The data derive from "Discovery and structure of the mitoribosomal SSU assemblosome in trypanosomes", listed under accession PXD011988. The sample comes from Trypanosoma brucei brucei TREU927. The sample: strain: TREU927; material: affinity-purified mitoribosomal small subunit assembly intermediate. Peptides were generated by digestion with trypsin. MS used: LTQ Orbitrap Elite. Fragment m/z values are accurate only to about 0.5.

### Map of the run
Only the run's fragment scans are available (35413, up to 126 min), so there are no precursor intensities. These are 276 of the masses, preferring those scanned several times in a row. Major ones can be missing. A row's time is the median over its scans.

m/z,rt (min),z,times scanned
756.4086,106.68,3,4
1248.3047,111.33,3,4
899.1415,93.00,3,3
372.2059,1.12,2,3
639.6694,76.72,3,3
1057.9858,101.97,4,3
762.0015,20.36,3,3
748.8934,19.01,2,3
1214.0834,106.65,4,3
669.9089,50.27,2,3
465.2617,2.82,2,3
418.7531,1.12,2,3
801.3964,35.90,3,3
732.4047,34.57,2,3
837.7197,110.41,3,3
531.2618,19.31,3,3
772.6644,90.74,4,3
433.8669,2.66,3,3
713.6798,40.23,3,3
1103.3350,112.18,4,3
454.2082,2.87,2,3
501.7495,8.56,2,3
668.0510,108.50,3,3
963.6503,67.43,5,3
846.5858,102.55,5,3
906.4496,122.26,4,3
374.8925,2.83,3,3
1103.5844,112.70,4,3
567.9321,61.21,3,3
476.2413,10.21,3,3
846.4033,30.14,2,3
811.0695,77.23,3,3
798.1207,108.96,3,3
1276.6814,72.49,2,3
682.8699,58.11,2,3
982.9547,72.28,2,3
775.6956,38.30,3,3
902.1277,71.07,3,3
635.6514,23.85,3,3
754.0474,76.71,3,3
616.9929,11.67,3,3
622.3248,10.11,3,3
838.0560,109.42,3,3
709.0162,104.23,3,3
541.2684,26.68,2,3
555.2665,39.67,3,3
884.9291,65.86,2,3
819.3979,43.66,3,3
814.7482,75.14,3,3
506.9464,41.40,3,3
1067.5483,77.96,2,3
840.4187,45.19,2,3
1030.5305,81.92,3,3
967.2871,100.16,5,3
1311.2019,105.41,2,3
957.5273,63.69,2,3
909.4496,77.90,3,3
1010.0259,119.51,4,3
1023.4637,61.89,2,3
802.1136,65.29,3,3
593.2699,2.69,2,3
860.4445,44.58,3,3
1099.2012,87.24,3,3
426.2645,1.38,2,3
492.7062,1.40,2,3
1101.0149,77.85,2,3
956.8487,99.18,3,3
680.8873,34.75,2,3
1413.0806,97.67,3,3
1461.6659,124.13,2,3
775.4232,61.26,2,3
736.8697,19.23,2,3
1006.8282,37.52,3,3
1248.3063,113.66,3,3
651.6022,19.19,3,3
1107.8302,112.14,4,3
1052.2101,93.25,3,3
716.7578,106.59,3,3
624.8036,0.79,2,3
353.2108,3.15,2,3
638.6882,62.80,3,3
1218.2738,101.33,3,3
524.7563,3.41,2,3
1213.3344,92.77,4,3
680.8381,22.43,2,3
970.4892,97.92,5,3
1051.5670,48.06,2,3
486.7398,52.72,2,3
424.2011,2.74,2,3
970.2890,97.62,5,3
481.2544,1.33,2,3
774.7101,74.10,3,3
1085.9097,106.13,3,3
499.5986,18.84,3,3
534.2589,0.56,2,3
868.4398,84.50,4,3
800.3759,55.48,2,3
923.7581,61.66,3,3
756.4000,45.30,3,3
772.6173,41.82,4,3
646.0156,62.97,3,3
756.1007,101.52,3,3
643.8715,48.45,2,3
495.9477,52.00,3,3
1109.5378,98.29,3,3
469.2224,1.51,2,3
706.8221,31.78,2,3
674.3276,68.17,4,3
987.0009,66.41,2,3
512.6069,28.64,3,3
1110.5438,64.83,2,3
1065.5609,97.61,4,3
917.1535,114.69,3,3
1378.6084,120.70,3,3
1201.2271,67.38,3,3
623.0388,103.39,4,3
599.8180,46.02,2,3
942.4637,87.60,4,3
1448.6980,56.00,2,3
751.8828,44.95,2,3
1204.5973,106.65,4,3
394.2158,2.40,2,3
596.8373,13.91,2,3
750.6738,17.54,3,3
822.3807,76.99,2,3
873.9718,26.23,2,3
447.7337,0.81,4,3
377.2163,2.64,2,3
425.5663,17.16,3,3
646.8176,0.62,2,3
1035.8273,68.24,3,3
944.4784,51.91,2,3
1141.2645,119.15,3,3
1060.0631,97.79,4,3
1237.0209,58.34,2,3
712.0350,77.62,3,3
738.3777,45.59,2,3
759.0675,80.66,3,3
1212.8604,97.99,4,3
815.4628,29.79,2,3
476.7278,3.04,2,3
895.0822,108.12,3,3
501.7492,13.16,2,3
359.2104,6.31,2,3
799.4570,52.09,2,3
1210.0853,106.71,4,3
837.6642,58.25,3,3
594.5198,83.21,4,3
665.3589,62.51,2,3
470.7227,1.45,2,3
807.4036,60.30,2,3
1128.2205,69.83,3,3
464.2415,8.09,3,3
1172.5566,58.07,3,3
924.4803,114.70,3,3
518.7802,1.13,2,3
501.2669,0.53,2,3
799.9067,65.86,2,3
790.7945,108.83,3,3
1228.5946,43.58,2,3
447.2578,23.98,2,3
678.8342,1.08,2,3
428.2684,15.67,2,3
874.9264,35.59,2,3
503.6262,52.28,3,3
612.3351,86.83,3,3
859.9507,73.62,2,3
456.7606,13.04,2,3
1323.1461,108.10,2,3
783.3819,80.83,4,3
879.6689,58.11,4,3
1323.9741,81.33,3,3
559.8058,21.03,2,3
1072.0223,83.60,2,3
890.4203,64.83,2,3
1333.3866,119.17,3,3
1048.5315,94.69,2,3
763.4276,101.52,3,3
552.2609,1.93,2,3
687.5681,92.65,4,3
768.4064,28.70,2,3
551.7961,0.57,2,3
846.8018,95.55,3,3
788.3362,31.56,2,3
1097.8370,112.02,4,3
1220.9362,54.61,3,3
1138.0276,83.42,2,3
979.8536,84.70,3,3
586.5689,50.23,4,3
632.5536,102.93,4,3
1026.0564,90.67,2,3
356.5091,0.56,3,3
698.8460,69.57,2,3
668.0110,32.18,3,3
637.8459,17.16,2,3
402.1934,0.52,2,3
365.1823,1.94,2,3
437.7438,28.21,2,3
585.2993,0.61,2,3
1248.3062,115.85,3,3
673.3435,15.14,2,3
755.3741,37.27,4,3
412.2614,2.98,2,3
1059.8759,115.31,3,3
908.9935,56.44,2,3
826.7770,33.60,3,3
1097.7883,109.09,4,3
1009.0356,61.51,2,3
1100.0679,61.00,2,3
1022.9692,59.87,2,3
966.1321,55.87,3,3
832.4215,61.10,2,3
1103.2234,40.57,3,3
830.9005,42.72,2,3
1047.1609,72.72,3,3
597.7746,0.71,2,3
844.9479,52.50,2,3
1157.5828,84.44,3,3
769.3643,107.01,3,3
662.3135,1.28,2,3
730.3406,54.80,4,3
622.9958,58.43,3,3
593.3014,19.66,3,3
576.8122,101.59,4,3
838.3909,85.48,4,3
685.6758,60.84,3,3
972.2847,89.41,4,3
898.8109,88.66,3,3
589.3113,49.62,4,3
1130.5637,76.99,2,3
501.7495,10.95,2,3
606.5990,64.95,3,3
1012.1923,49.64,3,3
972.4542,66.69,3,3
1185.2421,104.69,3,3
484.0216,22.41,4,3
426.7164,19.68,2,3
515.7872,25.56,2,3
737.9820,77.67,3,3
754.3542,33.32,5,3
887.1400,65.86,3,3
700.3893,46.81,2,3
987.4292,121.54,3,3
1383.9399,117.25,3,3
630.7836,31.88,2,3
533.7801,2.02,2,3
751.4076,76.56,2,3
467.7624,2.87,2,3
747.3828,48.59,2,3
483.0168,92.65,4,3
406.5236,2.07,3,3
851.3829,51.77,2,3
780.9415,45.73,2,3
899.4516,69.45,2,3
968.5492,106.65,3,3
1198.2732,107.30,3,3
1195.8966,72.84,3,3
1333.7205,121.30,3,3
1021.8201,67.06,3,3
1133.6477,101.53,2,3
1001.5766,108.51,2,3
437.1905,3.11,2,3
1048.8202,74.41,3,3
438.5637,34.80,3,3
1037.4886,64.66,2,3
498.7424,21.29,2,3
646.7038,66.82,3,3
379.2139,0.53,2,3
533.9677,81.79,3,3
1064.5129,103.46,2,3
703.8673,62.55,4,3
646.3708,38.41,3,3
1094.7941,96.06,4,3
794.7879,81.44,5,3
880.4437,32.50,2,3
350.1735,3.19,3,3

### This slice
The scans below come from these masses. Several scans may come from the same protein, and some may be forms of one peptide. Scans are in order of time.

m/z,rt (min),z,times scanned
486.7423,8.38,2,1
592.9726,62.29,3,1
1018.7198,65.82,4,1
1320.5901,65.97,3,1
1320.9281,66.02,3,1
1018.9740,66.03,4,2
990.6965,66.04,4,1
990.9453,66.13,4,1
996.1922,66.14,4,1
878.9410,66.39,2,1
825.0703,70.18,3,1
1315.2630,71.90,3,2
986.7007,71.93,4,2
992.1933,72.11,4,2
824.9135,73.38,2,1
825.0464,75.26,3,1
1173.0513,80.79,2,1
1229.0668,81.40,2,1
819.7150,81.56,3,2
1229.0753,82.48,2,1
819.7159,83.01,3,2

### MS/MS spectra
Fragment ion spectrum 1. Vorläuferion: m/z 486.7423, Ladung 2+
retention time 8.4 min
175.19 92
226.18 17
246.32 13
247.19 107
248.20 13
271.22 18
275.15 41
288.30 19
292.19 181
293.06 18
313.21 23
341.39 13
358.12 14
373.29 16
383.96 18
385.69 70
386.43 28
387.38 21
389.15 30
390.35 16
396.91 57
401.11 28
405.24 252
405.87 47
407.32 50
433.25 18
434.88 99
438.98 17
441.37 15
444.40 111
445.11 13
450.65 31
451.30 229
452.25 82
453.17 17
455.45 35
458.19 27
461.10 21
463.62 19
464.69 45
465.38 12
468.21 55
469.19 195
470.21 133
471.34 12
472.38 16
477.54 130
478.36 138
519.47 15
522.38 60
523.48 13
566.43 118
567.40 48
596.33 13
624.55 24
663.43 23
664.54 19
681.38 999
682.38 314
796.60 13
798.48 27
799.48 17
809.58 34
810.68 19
Assignments:
y1 175.19
y3 451.30
y4 566.43
y5 681.38
y6 809.58
y6++ 405.24
b2 292.19
b3 407.32
b4 522.38
b6 798.48
y5-H2O 663.43
b2-NH3 275.15
y3 M+1 452.25
b4 M+1 523.48
y4 M+1 567.40
y5 M+1 682.38
b6 M+1 799.48
y6 M+1 810.68
Assignment: YKDDYLR, confident, 99%
Protein: Uncharacterized protein (Tb10.70.0625, Q38AY6)

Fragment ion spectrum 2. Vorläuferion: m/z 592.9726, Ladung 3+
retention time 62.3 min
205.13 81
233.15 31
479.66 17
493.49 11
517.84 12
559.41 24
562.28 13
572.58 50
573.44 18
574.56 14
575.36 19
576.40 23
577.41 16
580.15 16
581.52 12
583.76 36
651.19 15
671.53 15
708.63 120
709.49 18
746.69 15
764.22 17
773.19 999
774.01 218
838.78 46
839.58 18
Assignments:
y13++ 708.63
y14++ 773.19
y15++ 838.78
y15+++ 559.41
b2 233.15
a2 205.13
Assignment: TMEDIIVALANDSEKK, fairly confident, 90%
Protein: Superoxide dismutase (Tb05.27M3.490, Q57Z58)

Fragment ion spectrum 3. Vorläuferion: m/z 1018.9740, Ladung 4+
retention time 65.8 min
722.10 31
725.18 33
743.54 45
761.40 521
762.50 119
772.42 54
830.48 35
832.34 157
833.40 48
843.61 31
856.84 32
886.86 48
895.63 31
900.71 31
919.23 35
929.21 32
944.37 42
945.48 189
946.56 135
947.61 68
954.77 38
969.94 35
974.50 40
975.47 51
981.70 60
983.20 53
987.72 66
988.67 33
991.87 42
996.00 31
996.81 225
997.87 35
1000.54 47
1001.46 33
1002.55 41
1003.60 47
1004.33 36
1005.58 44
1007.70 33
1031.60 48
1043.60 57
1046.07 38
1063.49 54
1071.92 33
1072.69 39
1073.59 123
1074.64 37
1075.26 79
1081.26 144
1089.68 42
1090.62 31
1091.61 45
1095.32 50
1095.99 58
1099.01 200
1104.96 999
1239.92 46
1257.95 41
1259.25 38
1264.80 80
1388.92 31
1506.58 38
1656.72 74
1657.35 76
Assignments:
y8 761.40
y9 832.34
y10 945.48
y11 1002.55
b19++ 1031.60
b29+++ 1081.26
b30+++ 1104.96
y19-H2O++ 996.81
b30-NH3+++ or b30-H2O+++ 1099.01
y8 M+1 762.50
y9 M+1 833.40
y10 M+1 946.56
Assignment: KFHDLVSNSMPWPPGTAPVSC[+57.0215]EEMMLQGLAPGTC[+57.0215]GGGR as its M+1 isotope, tentative, 55%; else another sequence or form, tentative, 45%
Protein: Ribosomal protein L7/L12, putative (Tb04.3M17.700, Q584I9), if the peptide is right

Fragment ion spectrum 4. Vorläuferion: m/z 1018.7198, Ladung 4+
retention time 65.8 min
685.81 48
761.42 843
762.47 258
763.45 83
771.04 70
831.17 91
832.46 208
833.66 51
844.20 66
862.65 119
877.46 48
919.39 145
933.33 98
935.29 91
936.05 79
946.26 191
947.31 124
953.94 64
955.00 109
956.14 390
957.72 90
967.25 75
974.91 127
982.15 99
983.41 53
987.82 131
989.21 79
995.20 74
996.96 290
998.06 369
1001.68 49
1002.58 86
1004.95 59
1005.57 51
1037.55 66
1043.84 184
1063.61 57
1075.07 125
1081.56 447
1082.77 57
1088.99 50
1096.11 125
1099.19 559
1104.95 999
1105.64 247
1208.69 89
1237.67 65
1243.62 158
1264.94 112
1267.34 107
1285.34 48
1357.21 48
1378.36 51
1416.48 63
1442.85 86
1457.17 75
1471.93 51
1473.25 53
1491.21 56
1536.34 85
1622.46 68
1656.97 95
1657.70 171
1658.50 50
Assignments:
y8 761.42
y9 832.46
y11 1002.58
y13 1243.62
y25++ 1267.34
y28++ 1457.17
b12 1442.85
b18++ 982.15
b20++ 1075.07
b26++ 1471.93
b30+++ 1104.95
y19-H2O++ 996.96
y8 M+1 762.47
y9 M+1 833.66
Assignment: KFHDLVSNSMPWPPGTAPVSC[+57.0215]EEMMLQGLAPGTC[+57.0215]GGGR, fairly confident, 90%
Protein: Ribosomal protein L7/L12, putative (Tb04.3M17.700, Q584I9)

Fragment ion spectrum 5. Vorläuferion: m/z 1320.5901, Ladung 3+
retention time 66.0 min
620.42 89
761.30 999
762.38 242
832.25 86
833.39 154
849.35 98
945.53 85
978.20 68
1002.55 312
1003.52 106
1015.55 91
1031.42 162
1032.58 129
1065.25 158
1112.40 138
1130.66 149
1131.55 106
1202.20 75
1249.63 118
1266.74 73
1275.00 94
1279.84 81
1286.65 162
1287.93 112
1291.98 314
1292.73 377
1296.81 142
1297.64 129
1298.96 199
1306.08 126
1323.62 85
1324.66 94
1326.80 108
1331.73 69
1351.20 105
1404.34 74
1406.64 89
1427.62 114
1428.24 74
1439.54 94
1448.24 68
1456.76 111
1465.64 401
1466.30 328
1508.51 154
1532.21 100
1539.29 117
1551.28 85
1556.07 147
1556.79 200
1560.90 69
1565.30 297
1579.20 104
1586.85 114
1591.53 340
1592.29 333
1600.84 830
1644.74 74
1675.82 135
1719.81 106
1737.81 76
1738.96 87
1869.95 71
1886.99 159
Assignments:
y8 761.30
y9 832.25
y10 945.53
y11 1002.55
y12 1130.66
y25++ 1275.00
y26++ 1323.62
y28++ 1465.64
b9 1031.42
b16 1737.81
b16-H2O 1719.81
b25-H2O++ 1406.64
a11 1286.65
y12-H2O or y21++ 1112.40
b27++ or b13 1508.51
b29-H2O++ or b29-NH3++ 1591.53
y8 M+1 762.38
y11 M+1 1003.52
b9 M+1 1032.58
y12 M+1 1131.55
b16 M+1 1738.96
Assignment: FHDLVSNSMPWPPGTAPVSC[+57.0215]EEMM[+15.9949]LQGLAPGTC[+57.0215]GGGR, tentative, 45%; else FHDLVSNSMPWPPGTAPVSC[+57.0215]EEM[+15.9949]MLQGLAPGTC[+57.0215]GGGR, tentative, 45%
Too few site-determining ions to place the modification firmly.
Protein: Ribosomal protein L7/L12, putative (Tb04.3M17.700, Q584I9)

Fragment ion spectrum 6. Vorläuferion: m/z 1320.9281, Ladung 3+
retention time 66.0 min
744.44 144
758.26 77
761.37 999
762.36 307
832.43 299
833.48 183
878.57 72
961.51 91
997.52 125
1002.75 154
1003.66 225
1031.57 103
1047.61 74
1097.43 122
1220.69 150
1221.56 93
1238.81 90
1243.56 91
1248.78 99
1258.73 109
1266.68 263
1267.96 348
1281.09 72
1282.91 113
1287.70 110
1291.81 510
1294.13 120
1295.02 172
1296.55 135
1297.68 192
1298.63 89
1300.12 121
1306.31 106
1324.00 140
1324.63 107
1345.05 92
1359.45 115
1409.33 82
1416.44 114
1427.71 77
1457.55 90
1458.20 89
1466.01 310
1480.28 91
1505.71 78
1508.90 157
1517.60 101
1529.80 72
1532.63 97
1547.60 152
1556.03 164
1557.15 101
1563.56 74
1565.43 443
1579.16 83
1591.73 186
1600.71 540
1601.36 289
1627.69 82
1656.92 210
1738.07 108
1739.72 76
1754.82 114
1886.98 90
Assignments:
y8 761.37
y9 832.43
y13 1243.56
y26++ 1324.00
b22++ 1220.69
b23++ 1294.13
b26++ 1480.28
b27++ 1508.90
b28++ 1565.43
b29++ 1600.71
y8-NH3 744.44
b11-H2O 1297.68
b29-H2O++ 1591.73
b19-H2O++ or y11 1002.75
y8 M+1 762.36
y9 M+1 833.48
Assignment: FHDLVSN[+0.9840]SMPWPPGTAPVSC[+57.0215]EEM[+15.9949]MLQGLAPGTC[+57.0215]GGGR, doubtful, 35%; else FHDLVSNSMPWPPGTAPVSC[+57.0215]EEM[+15.9949]MLQGLAPGTC[+57.0215]GGGR as its M+1 isotope, doubtful, 20%; else another sequence or form, tentative, 45%
Protein: Ribosomal protein L7/L12, putative (Tb04.3M17.700, Q584I9), if the peptide is right

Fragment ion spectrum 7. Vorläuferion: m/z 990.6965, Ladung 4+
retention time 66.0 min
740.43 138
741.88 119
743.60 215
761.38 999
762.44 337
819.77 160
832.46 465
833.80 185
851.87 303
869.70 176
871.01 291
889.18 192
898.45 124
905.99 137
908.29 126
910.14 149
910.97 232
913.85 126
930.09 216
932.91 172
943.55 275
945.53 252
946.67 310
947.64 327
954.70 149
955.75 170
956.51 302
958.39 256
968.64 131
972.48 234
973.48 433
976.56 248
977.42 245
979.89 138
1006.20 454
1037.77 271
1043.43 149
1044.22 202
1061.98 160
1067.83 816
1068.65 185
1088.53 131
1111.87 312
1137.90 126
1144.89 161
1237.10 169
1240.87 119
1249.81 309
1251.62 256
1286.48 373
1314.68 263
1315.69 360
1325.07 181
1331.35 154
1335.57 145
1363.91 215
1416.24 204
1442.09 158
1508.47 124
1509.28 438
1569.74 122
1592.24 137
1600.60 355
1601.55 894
Assignments:
y8 761.38
y9 832.46
y10 945.53
y21++ 1111.87
b11 1314.68
b16++ 869.70
b27++ 1508.47
b29++ 1600.60
y8 M+1 762.44
Assignment: FHDLVSNSMPWPPGTAPVSC[+57.0215]EEMM[+15.9949]LQGLAPGTC[+57.0215]GGGR, doubtful, 30%; else FHDLVSNSMPWPPGTAPVSC[+57.0215]EEM[+15.9949]MLQGLAPGTC[+57.0215]GGGR, doubtful, 25%; else FHDLVSNSM[+15.9949]PWPPGTAPVSC[+57.0215]EEMMLQGLAPGTC[+57.0215]GGGR, doubtful, 5%; else another sequence or form, tentative, 40%
Too few site-determining ions to place the modification firmly.
Protein: Ribosomal protein L7/L12, putative (Tb04.3M17.700, Q584I9), if the peptide is right

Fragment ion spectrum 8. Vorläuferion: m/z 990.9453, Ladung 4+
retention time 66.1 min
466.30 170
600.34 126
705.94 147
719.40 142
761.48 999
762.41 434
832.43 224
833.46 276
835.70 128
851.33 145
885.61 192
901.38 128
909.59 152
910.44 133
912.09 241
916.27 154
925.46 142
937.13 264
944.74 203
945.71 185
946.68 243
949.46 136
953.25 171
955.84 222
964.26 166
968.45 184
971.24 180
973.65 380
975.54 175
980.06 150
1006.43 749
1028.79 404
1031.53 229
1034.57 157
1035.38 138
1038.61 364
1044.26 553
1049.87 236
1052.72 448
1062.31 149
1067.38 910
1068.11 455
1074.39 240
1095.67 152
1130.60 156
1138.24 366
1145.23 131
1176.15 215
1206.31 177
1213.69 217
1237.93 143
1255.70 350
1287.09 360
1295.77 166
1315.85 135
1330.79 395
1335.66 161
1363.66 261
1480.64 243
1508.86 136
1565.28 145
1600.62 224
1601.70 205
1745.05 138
Assignments:
y8 761.48
y9 832.43
y12 1130.60
b8 901.38
b18++ 968.45
b26++ 1480.64
b27++ 1508.86
b29++ 1600.62
b28++ or y30-H2O++ 1565.28
y8 M+1 762.41
Assignment: FHDLVSN[+0.9840]SMPWPPGTAPVSC[+57.0215]EEM[+15.9949]MLQGLAPGTC[+57.0215]GGGR, doubtful, 25%; else FHDLVSNSMPWPPGTAPVSC[+57.0215]EEM[+15.9949]MLQGLAPGTC[+57.0215]GGGR as its M+1 isotope, doubtful, 20%; else FHDLVSNSM[+15.9949]PWPPGTAPVSC[+57.0215]EEMMLQ[+0.9840]GLAPGTC[+57.0215]GGGR, doubtful, 10%; else another sequence or form, tentative, 45%
Protein: Ribosomal protein L7/L12, putative (Tb04.3M17.700, Q584I9), if the peptide is right

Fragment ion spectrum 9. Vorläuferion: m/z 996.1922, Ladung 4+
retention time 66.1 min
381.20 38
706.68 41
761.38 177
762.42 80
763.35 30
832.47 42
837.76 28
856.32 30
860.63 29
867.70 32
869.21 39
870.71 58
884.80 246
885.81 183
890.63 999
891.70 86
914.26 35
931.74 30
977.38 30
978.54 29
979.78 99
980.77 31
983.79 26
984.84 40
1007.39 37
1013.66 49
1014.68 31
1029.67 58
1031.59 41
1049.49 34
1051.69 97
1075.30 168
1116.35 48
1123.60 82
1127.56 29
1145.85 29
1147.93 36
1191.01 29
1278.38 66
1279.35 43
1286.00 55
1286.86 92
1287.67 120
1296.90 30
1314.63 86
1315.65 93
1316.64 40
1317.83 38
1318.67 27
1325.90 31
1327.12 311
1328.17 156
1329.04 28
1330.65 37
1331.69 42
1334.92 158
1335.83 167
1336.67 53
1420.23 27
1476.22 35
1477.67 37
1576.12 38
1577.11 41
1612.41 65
Assignments: -
Assignment: no reliable match

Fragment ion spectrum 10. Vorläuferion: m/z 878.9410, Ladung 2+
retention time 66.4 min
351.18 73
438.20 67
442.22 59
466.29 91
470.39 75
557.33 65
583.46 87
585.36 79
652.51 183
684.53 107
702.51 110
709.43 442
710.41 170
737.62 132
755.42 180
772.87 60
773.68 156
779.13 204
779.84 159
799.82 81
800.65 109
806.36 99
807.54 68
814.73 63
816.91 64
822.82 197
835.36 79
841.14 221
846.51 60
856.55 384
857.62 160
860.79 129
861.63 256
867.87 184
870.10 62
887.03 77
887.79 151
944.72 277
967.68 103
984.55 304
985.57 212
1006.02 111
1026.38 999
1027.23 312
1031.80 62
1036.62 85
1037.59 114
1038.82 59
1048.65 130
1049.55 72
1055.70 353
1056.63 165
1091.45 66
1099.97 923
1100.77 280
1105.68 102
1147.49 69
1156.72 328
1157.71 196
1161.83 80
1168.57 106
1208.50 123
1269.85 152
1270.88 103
Assignments:
y4 466.29
y6 652.51
y7 709.43
y8 856.55
y9 984.55
y10 1055.70
y11 1156.72
y12 1269.85
y15++ 779.13
b7 702.51
b8 773.68
b10 1048.65
b11 1105.68
b5-H2O 470.39
b6-H2O 583.46
b7-H2O 684.53
b10-NH3 1031.80
prec-H2O++ 870.10
y7 M+1 710.41
y8 M+1 857.62
y9 M+1 985.57
b10 M+1 1049.55
y10 M+1 1056.63
y11 M+1 1157.71
y12 M+1 1270.88
Assignment: SLESALTAQFGSVDGFK, confident, 99%
Protein: Superoxide dismutase (Tb05.27M3.490, Q57Z58)

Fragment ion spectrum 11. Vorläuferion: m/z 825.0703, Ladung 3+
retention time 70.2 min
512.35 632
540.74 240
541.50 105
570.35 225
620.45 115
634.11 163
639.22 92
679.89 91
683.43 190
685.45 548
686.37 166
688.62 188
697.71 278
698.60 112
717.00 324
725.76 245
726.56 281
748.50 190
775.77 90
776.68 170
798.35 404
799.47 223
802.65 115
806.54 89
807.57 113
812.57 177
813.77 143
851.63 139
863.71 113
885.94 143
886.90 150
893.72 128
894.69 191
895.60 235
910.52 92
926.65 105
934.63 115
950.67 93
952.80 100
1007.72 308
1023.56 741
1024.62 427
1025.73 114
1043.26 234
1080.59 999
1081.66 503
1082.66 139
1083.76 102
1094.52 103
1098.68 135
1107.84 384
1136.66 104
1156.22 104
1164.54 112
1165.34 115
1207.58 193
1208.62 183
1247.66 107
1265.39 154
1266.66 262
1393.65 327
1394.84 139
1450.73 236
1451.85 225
Assignments:
y4 570.35
y5 685.45
y6 798.35
y7 926.65
y8 1023.56
y8++ 512.35
y9 1080.59
y10 1266.66
y10++ 634.11
y14++ 863.71
b6 620.45
b7 748.50
b8 934.63
b10 1136.66
b11 1207.58
b12 1393.65
b13 1450.73
b17++ 952.80
b13-H2O++ 717.00
b16-H2O++ 885.94
y5 M+1 686.37
y6 M+1 799.47
y8 M+1 1024.62
y9 M+1 1081.66
b11 M+1 1208.62
b12 M+1 1394.84
b13 M+1 1451.85
Assignment: KLGTGYQWSDAWGPQIDTFFR, confident, 99%
Protein: Uncharacterized protein (Tb10.70.0625, Q38AY6)

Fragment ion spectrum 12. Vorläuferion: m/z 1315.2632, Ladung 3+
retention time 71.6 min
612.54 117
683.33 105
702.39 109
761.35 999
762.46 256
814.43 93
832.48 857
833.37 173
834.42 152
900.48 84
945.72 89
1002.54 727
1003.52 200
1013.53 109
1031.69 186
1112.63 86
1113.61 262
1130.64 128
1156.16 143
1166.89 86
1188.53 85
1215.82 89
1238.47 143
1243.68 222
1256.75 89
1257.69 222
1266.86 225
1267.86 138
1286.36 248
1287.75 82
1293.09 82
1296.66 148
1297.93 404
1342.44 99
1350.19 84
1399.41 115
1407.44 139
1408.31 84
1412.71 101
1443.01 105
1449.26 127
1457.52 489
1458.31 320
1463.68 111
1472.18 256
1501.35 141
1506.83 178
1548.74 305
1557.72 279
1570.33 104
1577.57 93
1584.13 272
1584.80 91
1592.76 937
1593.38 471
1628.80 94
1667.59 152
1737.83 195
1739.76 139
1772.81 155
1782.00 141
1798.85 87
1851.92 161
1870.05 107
Against scan 4, the neutral mass is about 128.08 Da lighter. Shared peaks include that scan's y8, y9, y11, y13 and y28++.
Assignments:
y8 761.35
y9 832.48
y11 1002.54
y12 1130.64
y13 1243.68
y28++ 1457.52
y34++ 1772.81
b8 900.48
b16 1737.83
y9-H2O 814.43
y12-H2O 1112.63
y12-NH3 1113.61
b9-H2O 1013.53
b11-H2O 1296.66
b14-NH3 1548.74
y8 M+1 762.46
y9 M+1 833.37
Assignment: FHDLVSNSMPWPPGTAPVSC[+57.0215]EEMMLQGLAPGTC[+57.0215]GGGR, fairly confident, 90%
Protein: Ribosomal protein L7/L12, putative (Tb04.3M17.700, Q584I9)

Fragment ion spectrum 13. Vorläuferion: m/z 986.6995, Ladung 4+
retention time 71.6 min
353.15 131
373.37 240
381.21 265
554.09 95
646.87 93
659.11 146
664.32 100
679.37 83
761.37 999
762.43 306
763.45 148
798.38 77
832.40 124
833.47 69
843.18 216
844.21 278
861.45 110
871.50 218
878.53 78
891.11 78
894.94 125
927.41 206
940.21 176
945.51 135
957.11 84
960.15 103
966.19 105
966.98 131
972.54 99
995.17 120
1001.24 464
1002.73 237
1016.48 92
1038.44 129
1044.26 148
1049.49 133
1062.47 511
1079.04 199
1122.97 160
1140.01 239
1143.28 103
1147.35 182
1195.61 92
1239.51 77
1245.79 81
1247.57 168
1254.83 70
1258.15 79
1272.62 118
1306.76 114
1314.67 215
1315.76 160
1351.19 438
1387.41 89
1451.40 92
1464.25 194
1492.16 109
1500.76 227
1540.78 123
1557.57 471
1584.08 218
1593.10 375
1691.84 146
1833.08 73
Compared with scan 4, this peptide measures about 128.08 Da lighter. Recurring here: that scan's y8 and y9. Moved by the same mass: scan 4's b12 to 1314.67 (b11 here).
Assignments:
y7 664.32
y8 761.37
y8++ 381.21
y9 832.40
y10 945.51
y22++ 1140.01
b11 1314.67
b24++ 1351.19
y10-H2O 927.41
y25-H2O++ 1258.15
y26-H2O++ 1306.76
y11 or b19-NH3++ 1002.73
y8 M+1 762.43
y9 M+1 833.47
Assignment: FHDLVSNSMPWPPGTAPVSC[+57.0215]EEMMLQGLAPGTC[+57.0215]GGGR, fairly confident, 90%
Protein: Ribosomal protein L7/L12, putative (Tb04.3M17.700, Q584I9)

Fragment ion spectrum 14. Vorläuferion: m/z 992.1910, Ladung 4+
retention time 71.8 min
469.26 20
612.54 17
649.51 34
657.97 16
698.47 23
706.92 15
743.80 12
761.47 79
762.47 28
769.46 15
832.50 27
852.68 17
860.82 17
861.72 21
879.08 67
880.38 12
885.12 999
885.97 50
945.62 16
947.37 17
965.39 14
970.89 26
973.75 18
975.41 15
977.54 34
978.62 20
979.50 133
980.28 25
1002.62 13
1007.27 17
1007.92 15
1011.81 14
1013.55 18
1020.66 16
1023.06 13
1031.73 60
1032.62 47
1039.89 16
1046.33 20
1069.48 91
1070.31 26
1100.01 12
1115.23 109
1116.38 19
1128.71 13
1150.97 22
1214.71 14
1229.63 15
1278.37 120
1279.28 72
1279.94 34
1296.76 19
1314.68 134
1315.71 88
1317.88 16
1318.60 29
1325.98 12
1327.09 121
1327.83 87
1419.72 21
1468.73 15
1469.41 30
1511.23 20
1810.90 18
Assignments:
y8 761.47
y9 832.50
y21++ 1115.23
y22++ 1150.97
y25++ 1278.37
y27++ 1419.72
b9 1031.73
b11 1314.68
b27++ 1511.23
y8 M+1 762.47
b9 M+1 1032.62
b11 M+1 1315.71
Assignment: FHDLVSNSMPWPPGTAPVSC[+57.0215]EEMMLQGLAPGTC[+57.0215]GGGR + a sodium ion in place of a proton (+21.982 Da) (site open), tentative, 40%; else another sequence or form, tentative, 60%
Protein: Ribosomal protein L7/L12, putative (Tb04.3M17.700, Q584I9), if the peptide is right

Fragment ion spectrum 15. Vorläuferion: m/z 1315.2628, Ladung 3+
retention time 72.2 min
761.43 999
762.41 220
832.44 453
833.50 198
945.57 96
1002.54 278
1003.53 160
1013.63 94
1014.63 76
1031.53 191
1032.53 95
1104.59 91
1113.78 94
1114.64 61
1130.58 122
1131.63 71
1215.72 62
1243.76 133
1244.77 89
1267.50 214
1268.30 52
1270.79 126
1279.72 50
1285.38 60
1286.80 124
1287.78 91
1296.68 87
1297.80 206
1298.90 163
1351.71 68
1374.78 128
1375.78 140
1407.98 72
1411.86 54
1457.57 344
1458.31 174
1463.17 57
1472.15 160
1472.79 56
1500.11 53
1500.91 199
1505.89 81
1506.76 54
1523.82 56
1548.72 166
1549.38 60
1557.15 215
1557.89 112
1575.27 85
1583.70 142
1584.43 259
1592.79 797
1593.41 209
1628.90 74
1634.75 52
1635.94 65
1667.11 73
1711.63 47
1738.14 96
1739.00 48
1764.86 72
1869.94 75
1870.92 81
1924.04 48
Same precursor as scan 12. Shared peaks include scan 12's y8, y9, y11, y12, y13 and y28++.
Assignments:
y8 761.43
y9 832.44
y10 945.57
y11 1002.54
y12 1130.58
y13 1243.76
y14 1374.78
y15 1505.89
y16 1634.75
y18 1924.04
y25++ 1267.50
y28++ 1457.57
b9 1031.53
b12 1411.86
b25++ 1407.98
b26++ 1472.15
b27++ 1500.11
b11-H2O 1296.68
b14-NH3 1548.72
b28++ or y30-H2O++ 1557.15
y8 M+1 762.41
y9 M+1 833.50
y11 M+1 1003.53
b9 M+1 1032.53
y12 M+1 1131.63
y13 M+1 1244.77
y15 M+1 1506.76
y16 M+1 1635.94
Assignment: FHDLVSNSMPWPPGTAPVSC[+57.0215]EEMMLQGLAPGTC[+57.0215]GGGR, fairly confident, 90%
Protein: Ribosomal protein L7/L12, putative (Tb04.3M17.700, Q584I9)

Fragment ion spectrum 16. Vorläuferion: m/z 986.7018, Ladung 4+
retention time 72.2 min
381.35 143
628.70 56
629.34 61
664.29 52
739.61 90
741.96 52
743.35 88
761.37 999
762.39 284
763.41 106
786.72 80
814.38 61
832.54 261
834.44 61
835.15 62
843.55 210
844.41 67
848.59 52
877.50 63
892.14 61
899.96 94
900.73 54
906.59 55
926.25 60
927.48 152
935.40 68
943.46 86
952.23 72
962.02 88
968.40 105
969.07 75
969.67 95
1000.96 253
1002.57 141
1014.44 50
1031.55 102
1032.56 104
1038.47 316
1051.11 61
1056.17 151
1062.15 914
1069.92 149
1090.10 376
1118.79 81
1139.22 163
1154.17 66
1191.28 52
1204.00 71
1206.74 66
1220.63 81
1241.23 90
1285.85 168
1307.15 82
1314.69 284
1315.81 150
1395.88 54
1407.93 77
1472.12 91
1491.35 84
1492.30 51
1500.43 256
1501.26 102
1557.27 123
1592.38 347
The same precursor as scan 13. Recurring here: that scan's b11, y7, y8, y8++ and y9.
Assignments:
y7 664.29
y8 761.37
y8++ 381.35
y9 832.54
y11 1002.57
b9 1031.55
b11 1314.69
b23++ 1285.85
b25++ 1407.93
b26++ 1472.12
b27++ 1500.43
b29++ 1592.38
y8-H2O 743.35
y9-H2O 814.38
y10-H2O 927.48
b9-NH3 1014.44
b27-H2O++ 1491.35
y8 M+1 762.39
Assignment: FHDLVSNSMPWPPGTAPVSC[+57.0215]EEMMLQGLAPGTC[+57.0215]GGGR, fairly confident, 90%
Protein: Ribosomal protein L7/L12, putative (Tb04.3M17.700, Q584I9)

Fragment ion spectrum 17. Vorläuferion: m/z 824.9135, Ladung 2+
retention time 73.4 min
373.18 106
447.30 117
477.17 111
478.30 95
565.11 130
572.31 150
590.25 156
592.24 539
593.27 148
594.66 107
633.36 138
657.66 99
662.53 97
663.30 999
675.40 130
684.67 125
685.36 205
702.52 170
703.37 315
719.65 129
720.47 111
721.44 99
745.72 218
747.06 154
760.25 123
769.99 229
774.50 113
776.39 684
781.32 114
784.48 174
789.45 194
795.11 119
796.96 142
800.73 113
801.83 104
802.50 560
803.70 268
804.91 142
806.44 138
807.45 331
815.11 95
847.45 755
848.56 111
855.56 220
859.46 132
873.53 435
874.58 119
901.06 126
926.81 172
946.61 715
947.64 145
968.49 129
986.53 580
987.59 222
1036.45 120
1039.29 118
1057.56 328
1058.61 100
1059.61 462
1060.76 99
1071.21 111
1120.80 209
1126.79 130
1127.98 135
Assignments:
y5 592.24
y6 663.30
y7 776.39
y8 847.45
y9 946.61
y10 1059.61
b4 477.17
b5 590.25
b6 703.37
b7 802.50
b8 873.53
b9 986.53
b10 1057.56
b5-H2O 572.31
b6-H2O 685.36
b7-H2O 784.48
b9-H2O 968.49
a6 675.40
y14++ or a7 774.50
y5 M+1 593.27
b7 M+1 803.70
y8 M+1 848.56
b8 M+1 874.58
y9 M+1 947.64
b9 M+1 987.59
b10 M+1 1058.61
y10 M+1 1060.76
Assignment: TMEDIIVALANDSEK, fairly confident, 90%
Protein: Superoxide dismutase (Tb05.27M3.490, Q57Z58)

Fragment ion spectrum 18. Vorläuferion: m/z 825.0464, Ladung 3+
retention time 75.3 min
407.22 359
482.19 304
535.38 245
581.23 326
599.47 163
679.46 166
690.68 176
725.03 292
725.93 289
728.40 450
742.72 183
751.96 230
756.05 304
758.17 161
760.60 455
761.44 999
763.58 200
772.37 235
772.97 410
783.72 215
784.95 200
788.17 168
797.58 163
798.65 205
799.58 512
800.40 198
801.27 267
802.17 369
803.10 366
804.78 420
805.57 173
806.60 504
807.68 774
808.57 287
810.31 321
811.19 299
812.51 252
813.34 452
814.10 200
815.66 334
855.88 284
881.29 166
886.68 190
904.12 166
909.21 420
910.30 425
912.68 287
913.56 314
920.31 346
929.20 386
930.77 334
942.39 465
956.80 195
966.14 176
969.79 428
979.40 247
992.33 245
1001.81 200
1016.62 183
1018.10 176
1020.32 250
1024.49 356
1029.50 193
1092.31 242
Assignments:
y3 407.22
y4 535.38
y7 910.30
y8 1024.49
y11++ 679.46
y13++ 772.37
y16++ 929.20
b17++ 913.56
y6 or y13-H2O++ 763.58
Assignment: ESAETVEAIADAYVNM[+15.9949]DLQTMR, fairly confident, 90%
Protein: Ribosomal protein L7/L12, putative (Tb04.3M17.700, Q584I9)

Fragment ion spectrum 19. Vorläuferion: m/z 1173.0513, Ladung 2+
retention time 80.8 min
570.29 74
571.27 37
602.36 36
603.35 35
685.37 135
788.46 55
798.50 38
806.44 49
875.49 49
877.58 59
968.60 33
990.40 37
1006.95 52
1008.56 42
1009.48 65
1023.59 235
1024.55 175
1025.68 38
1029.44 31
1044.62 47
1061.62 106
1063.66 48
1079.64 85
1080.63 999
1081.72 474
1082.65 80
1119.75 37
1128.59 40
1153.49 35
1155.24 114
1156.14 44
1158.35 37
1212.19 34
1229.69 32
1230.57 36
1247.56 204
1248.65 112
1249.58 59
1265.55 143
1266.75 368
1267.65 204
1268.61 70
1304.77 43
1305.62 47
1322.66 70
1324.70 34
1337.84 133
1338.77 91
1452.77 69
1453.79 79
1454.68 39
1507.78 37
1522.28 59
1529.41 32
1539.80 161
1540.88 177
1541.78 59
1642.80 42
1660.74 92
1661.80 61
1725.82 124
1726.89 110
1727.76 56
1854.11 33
Relative to scan 11, this peptide measures about 128.10 Da lighter. Recurring here: that scan's y4, y5, y6, y8, y9 and y10. Moved by the same mass: scan 11's b8 to 806.44 (b7 here), b10 to 1008.56 (b9 here), b11 to 1079.64 (b10 here), b12 to 1265.55 (b11 here), b13 to 1322.66 (b12 here).
Assignments:
y4 570.29
y5 685.37
y6 798.50
y8 1023.59
y9 1080.63
y10 1266.75
y11 1337.84
y12 1452.77
y13 1539.80
y14 1725.82
y15 1854.11
b7 806.44
b9 1008.56
b10 1079.64
b11 1265.55
b12 1322.66
b15 1660.74
y9-NH3 1063.66
b6-H2O 602.36
b7-H2O 788.46
b8-H2O 875.49
b9-H2O 990.40
b10-H2O 1061.62
b11-H2O 1247.56
b12-H2O 1304.77
b12-NH3 1305.62
b15-H2O 1642.80
y4 M+1 571.27
y8 M+1 1024.55
y9 M+1 1081.72
y10 M+1 1267.65
y11 M+1 1338.77
y13 M+1 1540.88
b15 M+1 1661.80
y14 M+1 1726.89
Assignment: LGTGYQWSDAWGPQIDTFFR, confident, 99%
Protein: Uncharacterized protein (Tb10.70.0625, Q38AY6)

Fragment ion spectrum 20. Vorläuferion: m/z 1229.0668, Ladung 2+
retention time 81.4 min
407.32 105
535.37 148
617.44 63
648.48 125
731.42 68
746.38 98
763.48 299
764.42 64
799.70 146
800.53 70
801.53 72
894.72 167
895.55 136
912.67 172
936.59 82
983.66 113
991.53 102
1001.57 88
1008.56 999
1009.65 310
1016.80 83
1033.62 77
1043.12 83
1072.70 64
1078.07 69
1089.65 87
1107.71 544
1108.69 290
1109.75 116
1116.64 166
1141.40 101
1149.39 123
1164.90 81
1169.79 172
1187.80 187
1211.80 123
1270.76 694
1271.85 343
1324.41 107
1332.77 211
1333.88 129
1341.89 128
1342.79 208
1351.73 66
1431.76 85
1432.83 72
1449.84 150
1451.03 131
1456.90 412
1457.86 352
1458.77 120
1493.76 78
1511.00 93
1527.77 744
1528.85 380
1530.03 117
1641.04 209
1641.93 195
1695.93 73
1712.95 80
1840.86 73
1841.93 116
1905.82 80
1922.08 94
Compared with scan 18, the neutral mass is about 16.00 Da lighter. The peaks in common include scan 18's y3 and y4. Shifted by that mass: scan 18's y7 to 894.72, y8 to 1008.56.
Assignments:
y3 407.32
y4 535.37
y5 648.48
y6 763.48
y7 894.72
y8 1008.56
y9 1107.71
y10 1270.76
y11 1341.89
y12 1456.90
y13 1527.77
y14 1641.04
y16 1840.86
y21++ 1164.90
b6 617.44
b7 746.38
b10 1001.57
b11 1116.64
b12 1187.80
b14 1449.84
y8-NH3 991.53
y9-H2O 1089.65
y17-H2O 1922.08
b8-H2O 799.70
b9-H2O 912.67
b10-H2O 983.66
b12-H2O 1169.79
b13-H2O 1332.77
b14-H2O 1431.76
b18-NH3 1905.82
y6 M+1 764.42
b8-H2O M+1 800.53
y8 M+1 1009.65
y9 M+1 1108.69
y10 M+1 1271.85
b13-H2O M+1 1333.88
b14-H2O M+1 1432.83
b14 M+1 1451.03
y12 M+1 1457.86
y13 M+1 1528.85
y14 M+1 1641.93
Assignment: ESAETVEAIADAYVNMDLQTMR, confident, 99%
Protein: Ribosomal protein L7/L12, putative (Tb04.3M17.700, Q584I9)

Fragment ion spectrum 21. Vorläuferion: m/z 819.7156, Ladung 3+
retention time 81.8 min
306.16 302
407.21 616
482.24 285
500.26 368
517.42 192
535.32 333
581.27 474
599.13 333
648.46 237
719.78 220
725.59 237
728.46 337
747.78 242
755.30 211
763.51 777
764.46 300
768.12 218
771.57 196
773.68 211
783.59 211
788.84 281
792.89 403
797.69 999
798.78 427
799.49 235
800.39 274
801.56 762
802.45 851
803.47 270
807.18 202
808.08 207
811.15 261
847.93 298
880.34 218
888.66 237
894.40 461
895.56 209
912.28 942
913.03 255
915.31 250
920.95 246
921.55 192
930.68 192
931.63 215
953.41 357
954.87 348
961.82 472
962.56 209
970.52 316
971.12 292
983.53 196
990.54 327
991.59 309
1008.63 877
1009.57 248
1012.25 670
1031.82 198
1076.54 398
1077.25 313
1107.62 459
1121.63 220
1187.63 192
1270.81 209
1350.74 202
Same neutral mass as scan 20, in a different charge state and at about the same time. The peaks in common include scan 20's y3, y4, y5, y6, y7, y8, y9 and y10.
Assignments:
y2 306.16
y3 407.21
y4 535.32
y5 648.46
y6 763.51
y7 894.40
y8 1008.63
y9 1107.62
y10 1270.81
y16++ 920.95
y17++ 970.52
b9 930.68
b12 1187.63
b13 1350.74
b14++ 725.59
b20++ 1076.54
b5-H2O 500.26
b8-H2O 799.49
b10-H2O 983.53
b15-H2O++ 773.68
b18++ or y17-H2O++ 961.82
y7 M+1 895.56
y8 M+1 1009.57
Assignment: ESAETVEAIADAYVNMDLQTMR, confident, 99%
Protein: Ribosomal protein L7/L12, putative (Tb04.3M17.700, Q584I9)

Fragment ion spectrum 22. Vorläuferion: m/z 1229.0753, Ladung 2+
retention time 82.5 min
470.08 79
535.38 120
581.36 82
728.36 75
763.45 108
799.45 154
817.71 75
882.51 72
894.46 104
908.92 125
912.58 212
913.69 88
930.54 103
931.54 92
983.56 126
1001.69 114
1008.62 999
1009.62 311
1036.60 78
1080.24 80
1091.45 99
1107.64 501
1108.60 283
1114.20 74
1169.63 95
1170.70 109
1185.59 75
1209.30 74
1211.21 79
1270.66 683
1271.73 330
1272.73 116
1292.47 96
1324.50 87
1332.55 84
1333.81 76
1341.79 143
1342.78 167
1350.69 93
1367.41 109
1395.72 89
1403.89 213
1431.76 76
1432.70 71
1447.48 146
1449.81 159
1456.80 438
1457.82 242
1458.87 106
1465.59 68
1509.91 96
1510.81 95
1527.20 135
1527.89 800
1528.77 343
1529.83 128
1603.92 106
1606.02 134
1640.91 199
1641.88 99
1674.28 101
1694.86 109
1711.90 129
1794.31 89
The same neutral mass as scan 21, in a different charge state. Recurring here: scan 21's b9, b13, y4, y6, y7, y8, y9 and y10.
Assignments:
y4 535.38
y6 763.45
y7 894.46
y8 1008.62
y9 1107.64
y10 1270.66
y11 1341.79
y12 1456.80
y13 1527.89
y14 1640.91
y15 1711.90
b9 930.54
b10 1001.69
b13 1350.69
b14 1449.81
b16 1694.86
b7-H2O 728.36
b8-H2O 799.45
b9-H2O 912.58
b10-H2O 983.56
b12-H2O 1169.63
b14-H2O 1431.76
b9-H2O M+1 913.69
y8 M+1 1009.62
y9 M+1 1108.60
y10 M+1 1271.73
b14-H2O M+1 1432.70
y12 M+1 1457.82
y13 M+1 1528.77
y14 M+1 1641.88
Assignment: ESAETVEAIADAYVNMDLQTMR, fairly confident, 90%
Protein: Ribosomal protein L7/L12, putative (Tb04.3M17.700, Q584I9)

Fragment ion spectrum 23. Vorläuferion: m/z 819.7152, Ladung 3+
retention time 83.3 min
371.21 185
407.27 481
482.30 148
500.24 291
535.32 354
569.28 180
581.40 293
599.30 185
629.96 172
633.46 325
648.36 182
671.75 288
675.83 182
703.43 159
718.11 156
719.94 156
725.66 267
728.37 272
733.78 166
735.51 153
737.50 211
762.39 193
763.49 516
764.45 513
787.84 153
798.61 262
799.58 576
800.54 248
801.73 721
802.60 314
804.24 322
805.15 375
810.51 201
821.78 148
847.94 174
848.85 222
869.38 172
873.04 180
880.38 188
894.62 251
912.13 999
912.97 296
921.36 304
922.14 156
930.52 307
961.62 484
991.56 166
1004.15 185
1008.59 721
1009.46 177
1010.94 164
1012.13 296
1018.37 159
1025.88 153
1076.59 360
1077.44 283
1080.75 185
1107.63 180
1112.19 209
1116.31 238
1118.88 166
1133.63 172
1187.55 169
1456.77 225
Same precursor as scan 21. Recurring here: scan 21's y3, y4, y5, y6, y7, y8, y9 and y16++.
Assignments:
y3 407.27
y4 535.32
y5 648.36
y6 763.49
y7 894.62
y8 1008.59
y9 1107.63
y12 1456.77
y16++ 921.36
b9 930.52
b12 1187.55
b13++ 675.83
b14++ 725.66
b20++ 1076.59
y12-H2O++ 719.94
y16-H2O++ 912.13
y18-H2O++ 1012.13
y20-H2O++ 1112.19
b5-H2O 500.24
b6-H2O 599.30
b7-H2O 728.37
y8 M+1 1009.46
Assignment: ESAETVEAIADAYVNMDLQTMR, confident, 99%
Protein: Ribosomal protein L7/L12, putative (Tb04.3M17.700, Q584I9)

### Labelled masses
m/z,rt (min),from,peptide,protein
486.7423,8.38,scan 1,YKDDYLR,Uncharacterized protein (Q38AY6)
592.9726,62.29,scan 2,TMEDIIVALANDSEKK,Tb05.27M3.490
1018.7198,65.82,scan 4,KFHDLVSNSMPWPPGTAPVSC[+57.0215]EEMMLQGLAPGTC[+57.0215]GGGR,Tb04.3M17.700
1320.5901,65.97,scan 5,FHDLVSNSMPWPPGTAPVSC[+57.0215]EEMM[+15.9949]LQGLAPGTC[+57.0215]GGGR (site uncertain),Tb04.3M17.700
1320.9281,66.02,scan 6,FHDLVSN[+0.9840]SMPWPPGTAPVSC[+57.0215]EEM[+15.9949]MLQGLAPGTC[+57.0215]GGGR (only a guess),"Tb04.3M17.700, if the peptide is right"
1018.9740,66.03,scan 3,KFHDLVSNSMPWPPGTAPVSC[+57.0215]EEMMLQGLAPGTC[+57.0215]GGGR as its M+1 isotope (uncertain),"Tb04.3M17.700, if the peptide is right"
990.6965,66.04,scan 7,FHDLVSNSMPWPPGTAPVSC[+57.0215]EEMM[+15.9949]LQGLAPGTC[+57.0215]GGGR (only a guess),"Tb04.3M17.700, if the peptide is right"
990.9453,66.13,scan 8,FHDLVSN[+0.9840]SMPWPPGTAPVSC[+57.0215]EEM[+15.9949]MLQGLAPGTC[+57.0215]GGGR (only a guess),"Tb04.3M17.700, if the peptide is right"
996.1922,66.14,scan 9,not assigned,-
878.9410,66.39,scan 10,SLESALTAQFGSVDGFK,Tb05.27M3.490
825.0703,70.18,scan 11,KLGTGYQWSDAWGPQIDTFFR,Uncharacterized protein (Q38AY6)
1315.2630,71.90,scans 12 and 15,FHDLVSNSMPWPPGTAPVSC[+57.0215]EEMMLQGLAPGTC[+57.0215]GGGR,Tb04.3M17.700
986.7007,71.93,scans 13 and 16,FHDLVSNSMPWPPGTAPVSC[+57.0215]EEMMLQGLAPGTC[+57.0215]GGGR,Tb04.3M17.700
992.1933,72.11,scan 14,"FHDLVSNSMPWPPGTAPVSC[+57.0215]EEMMLQGLAPGTC[+57.0215]GGGR, carrying a sodium ion in place of a proton (+21.982 Da) at an undetermined site (only a guess)","Tb04.3M17.700, if the peptide is right"
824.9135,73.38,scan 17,TMEDIIVALANDSEK,Tb05.27M3.490
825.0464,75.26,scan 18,ESAETVEAIADAYVNM[+15.9949]DLQTMR,Tb04.3M17.700
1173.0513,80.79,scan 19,LGTGYQWSDAWGPQIDTFFR,Uncharacterized protein (Q38AY6)
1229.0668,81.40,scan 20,ESAETVEAIADAYVNMDLQTMR,Tb04.3M17.700
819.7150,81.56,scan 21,ESAETVEAIADAYVNMDLQTMR,Tb04.3M17.700
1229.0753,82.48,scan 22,ESAETVEAIADAYVNMDLQTMR,Tb04.3M17.700
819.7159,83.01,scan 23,ESAETVEAIADAYVNMDLQTMR,Tb04.3M17.700

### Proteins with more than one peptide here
- Scans 1, 11 and 19: 3 peptides of Uncharacterized protein (Tb10.70.0625, Q38AY6). These scans cover residues 66-72 and 77-97 of its 104 residues.
- Scans 2, 10 and 17: 3 peptides of Superoxide dismutase (Tb05.27M3.490, Q57Z58). These scans cover residues 87-102 and 131-147 of its 238 residues.
- Scans 4, 5, 12, 13, 15, 16, 18, 20, 21, 22 and 23: 3 peptides of Ribosomal protein L7/L12, putative (Tb04.3M17.700, Q584I9). These scans cover residues 5-64 of its 167 residues. Scans 3, 6, 7, 8 and 14 may belong here too.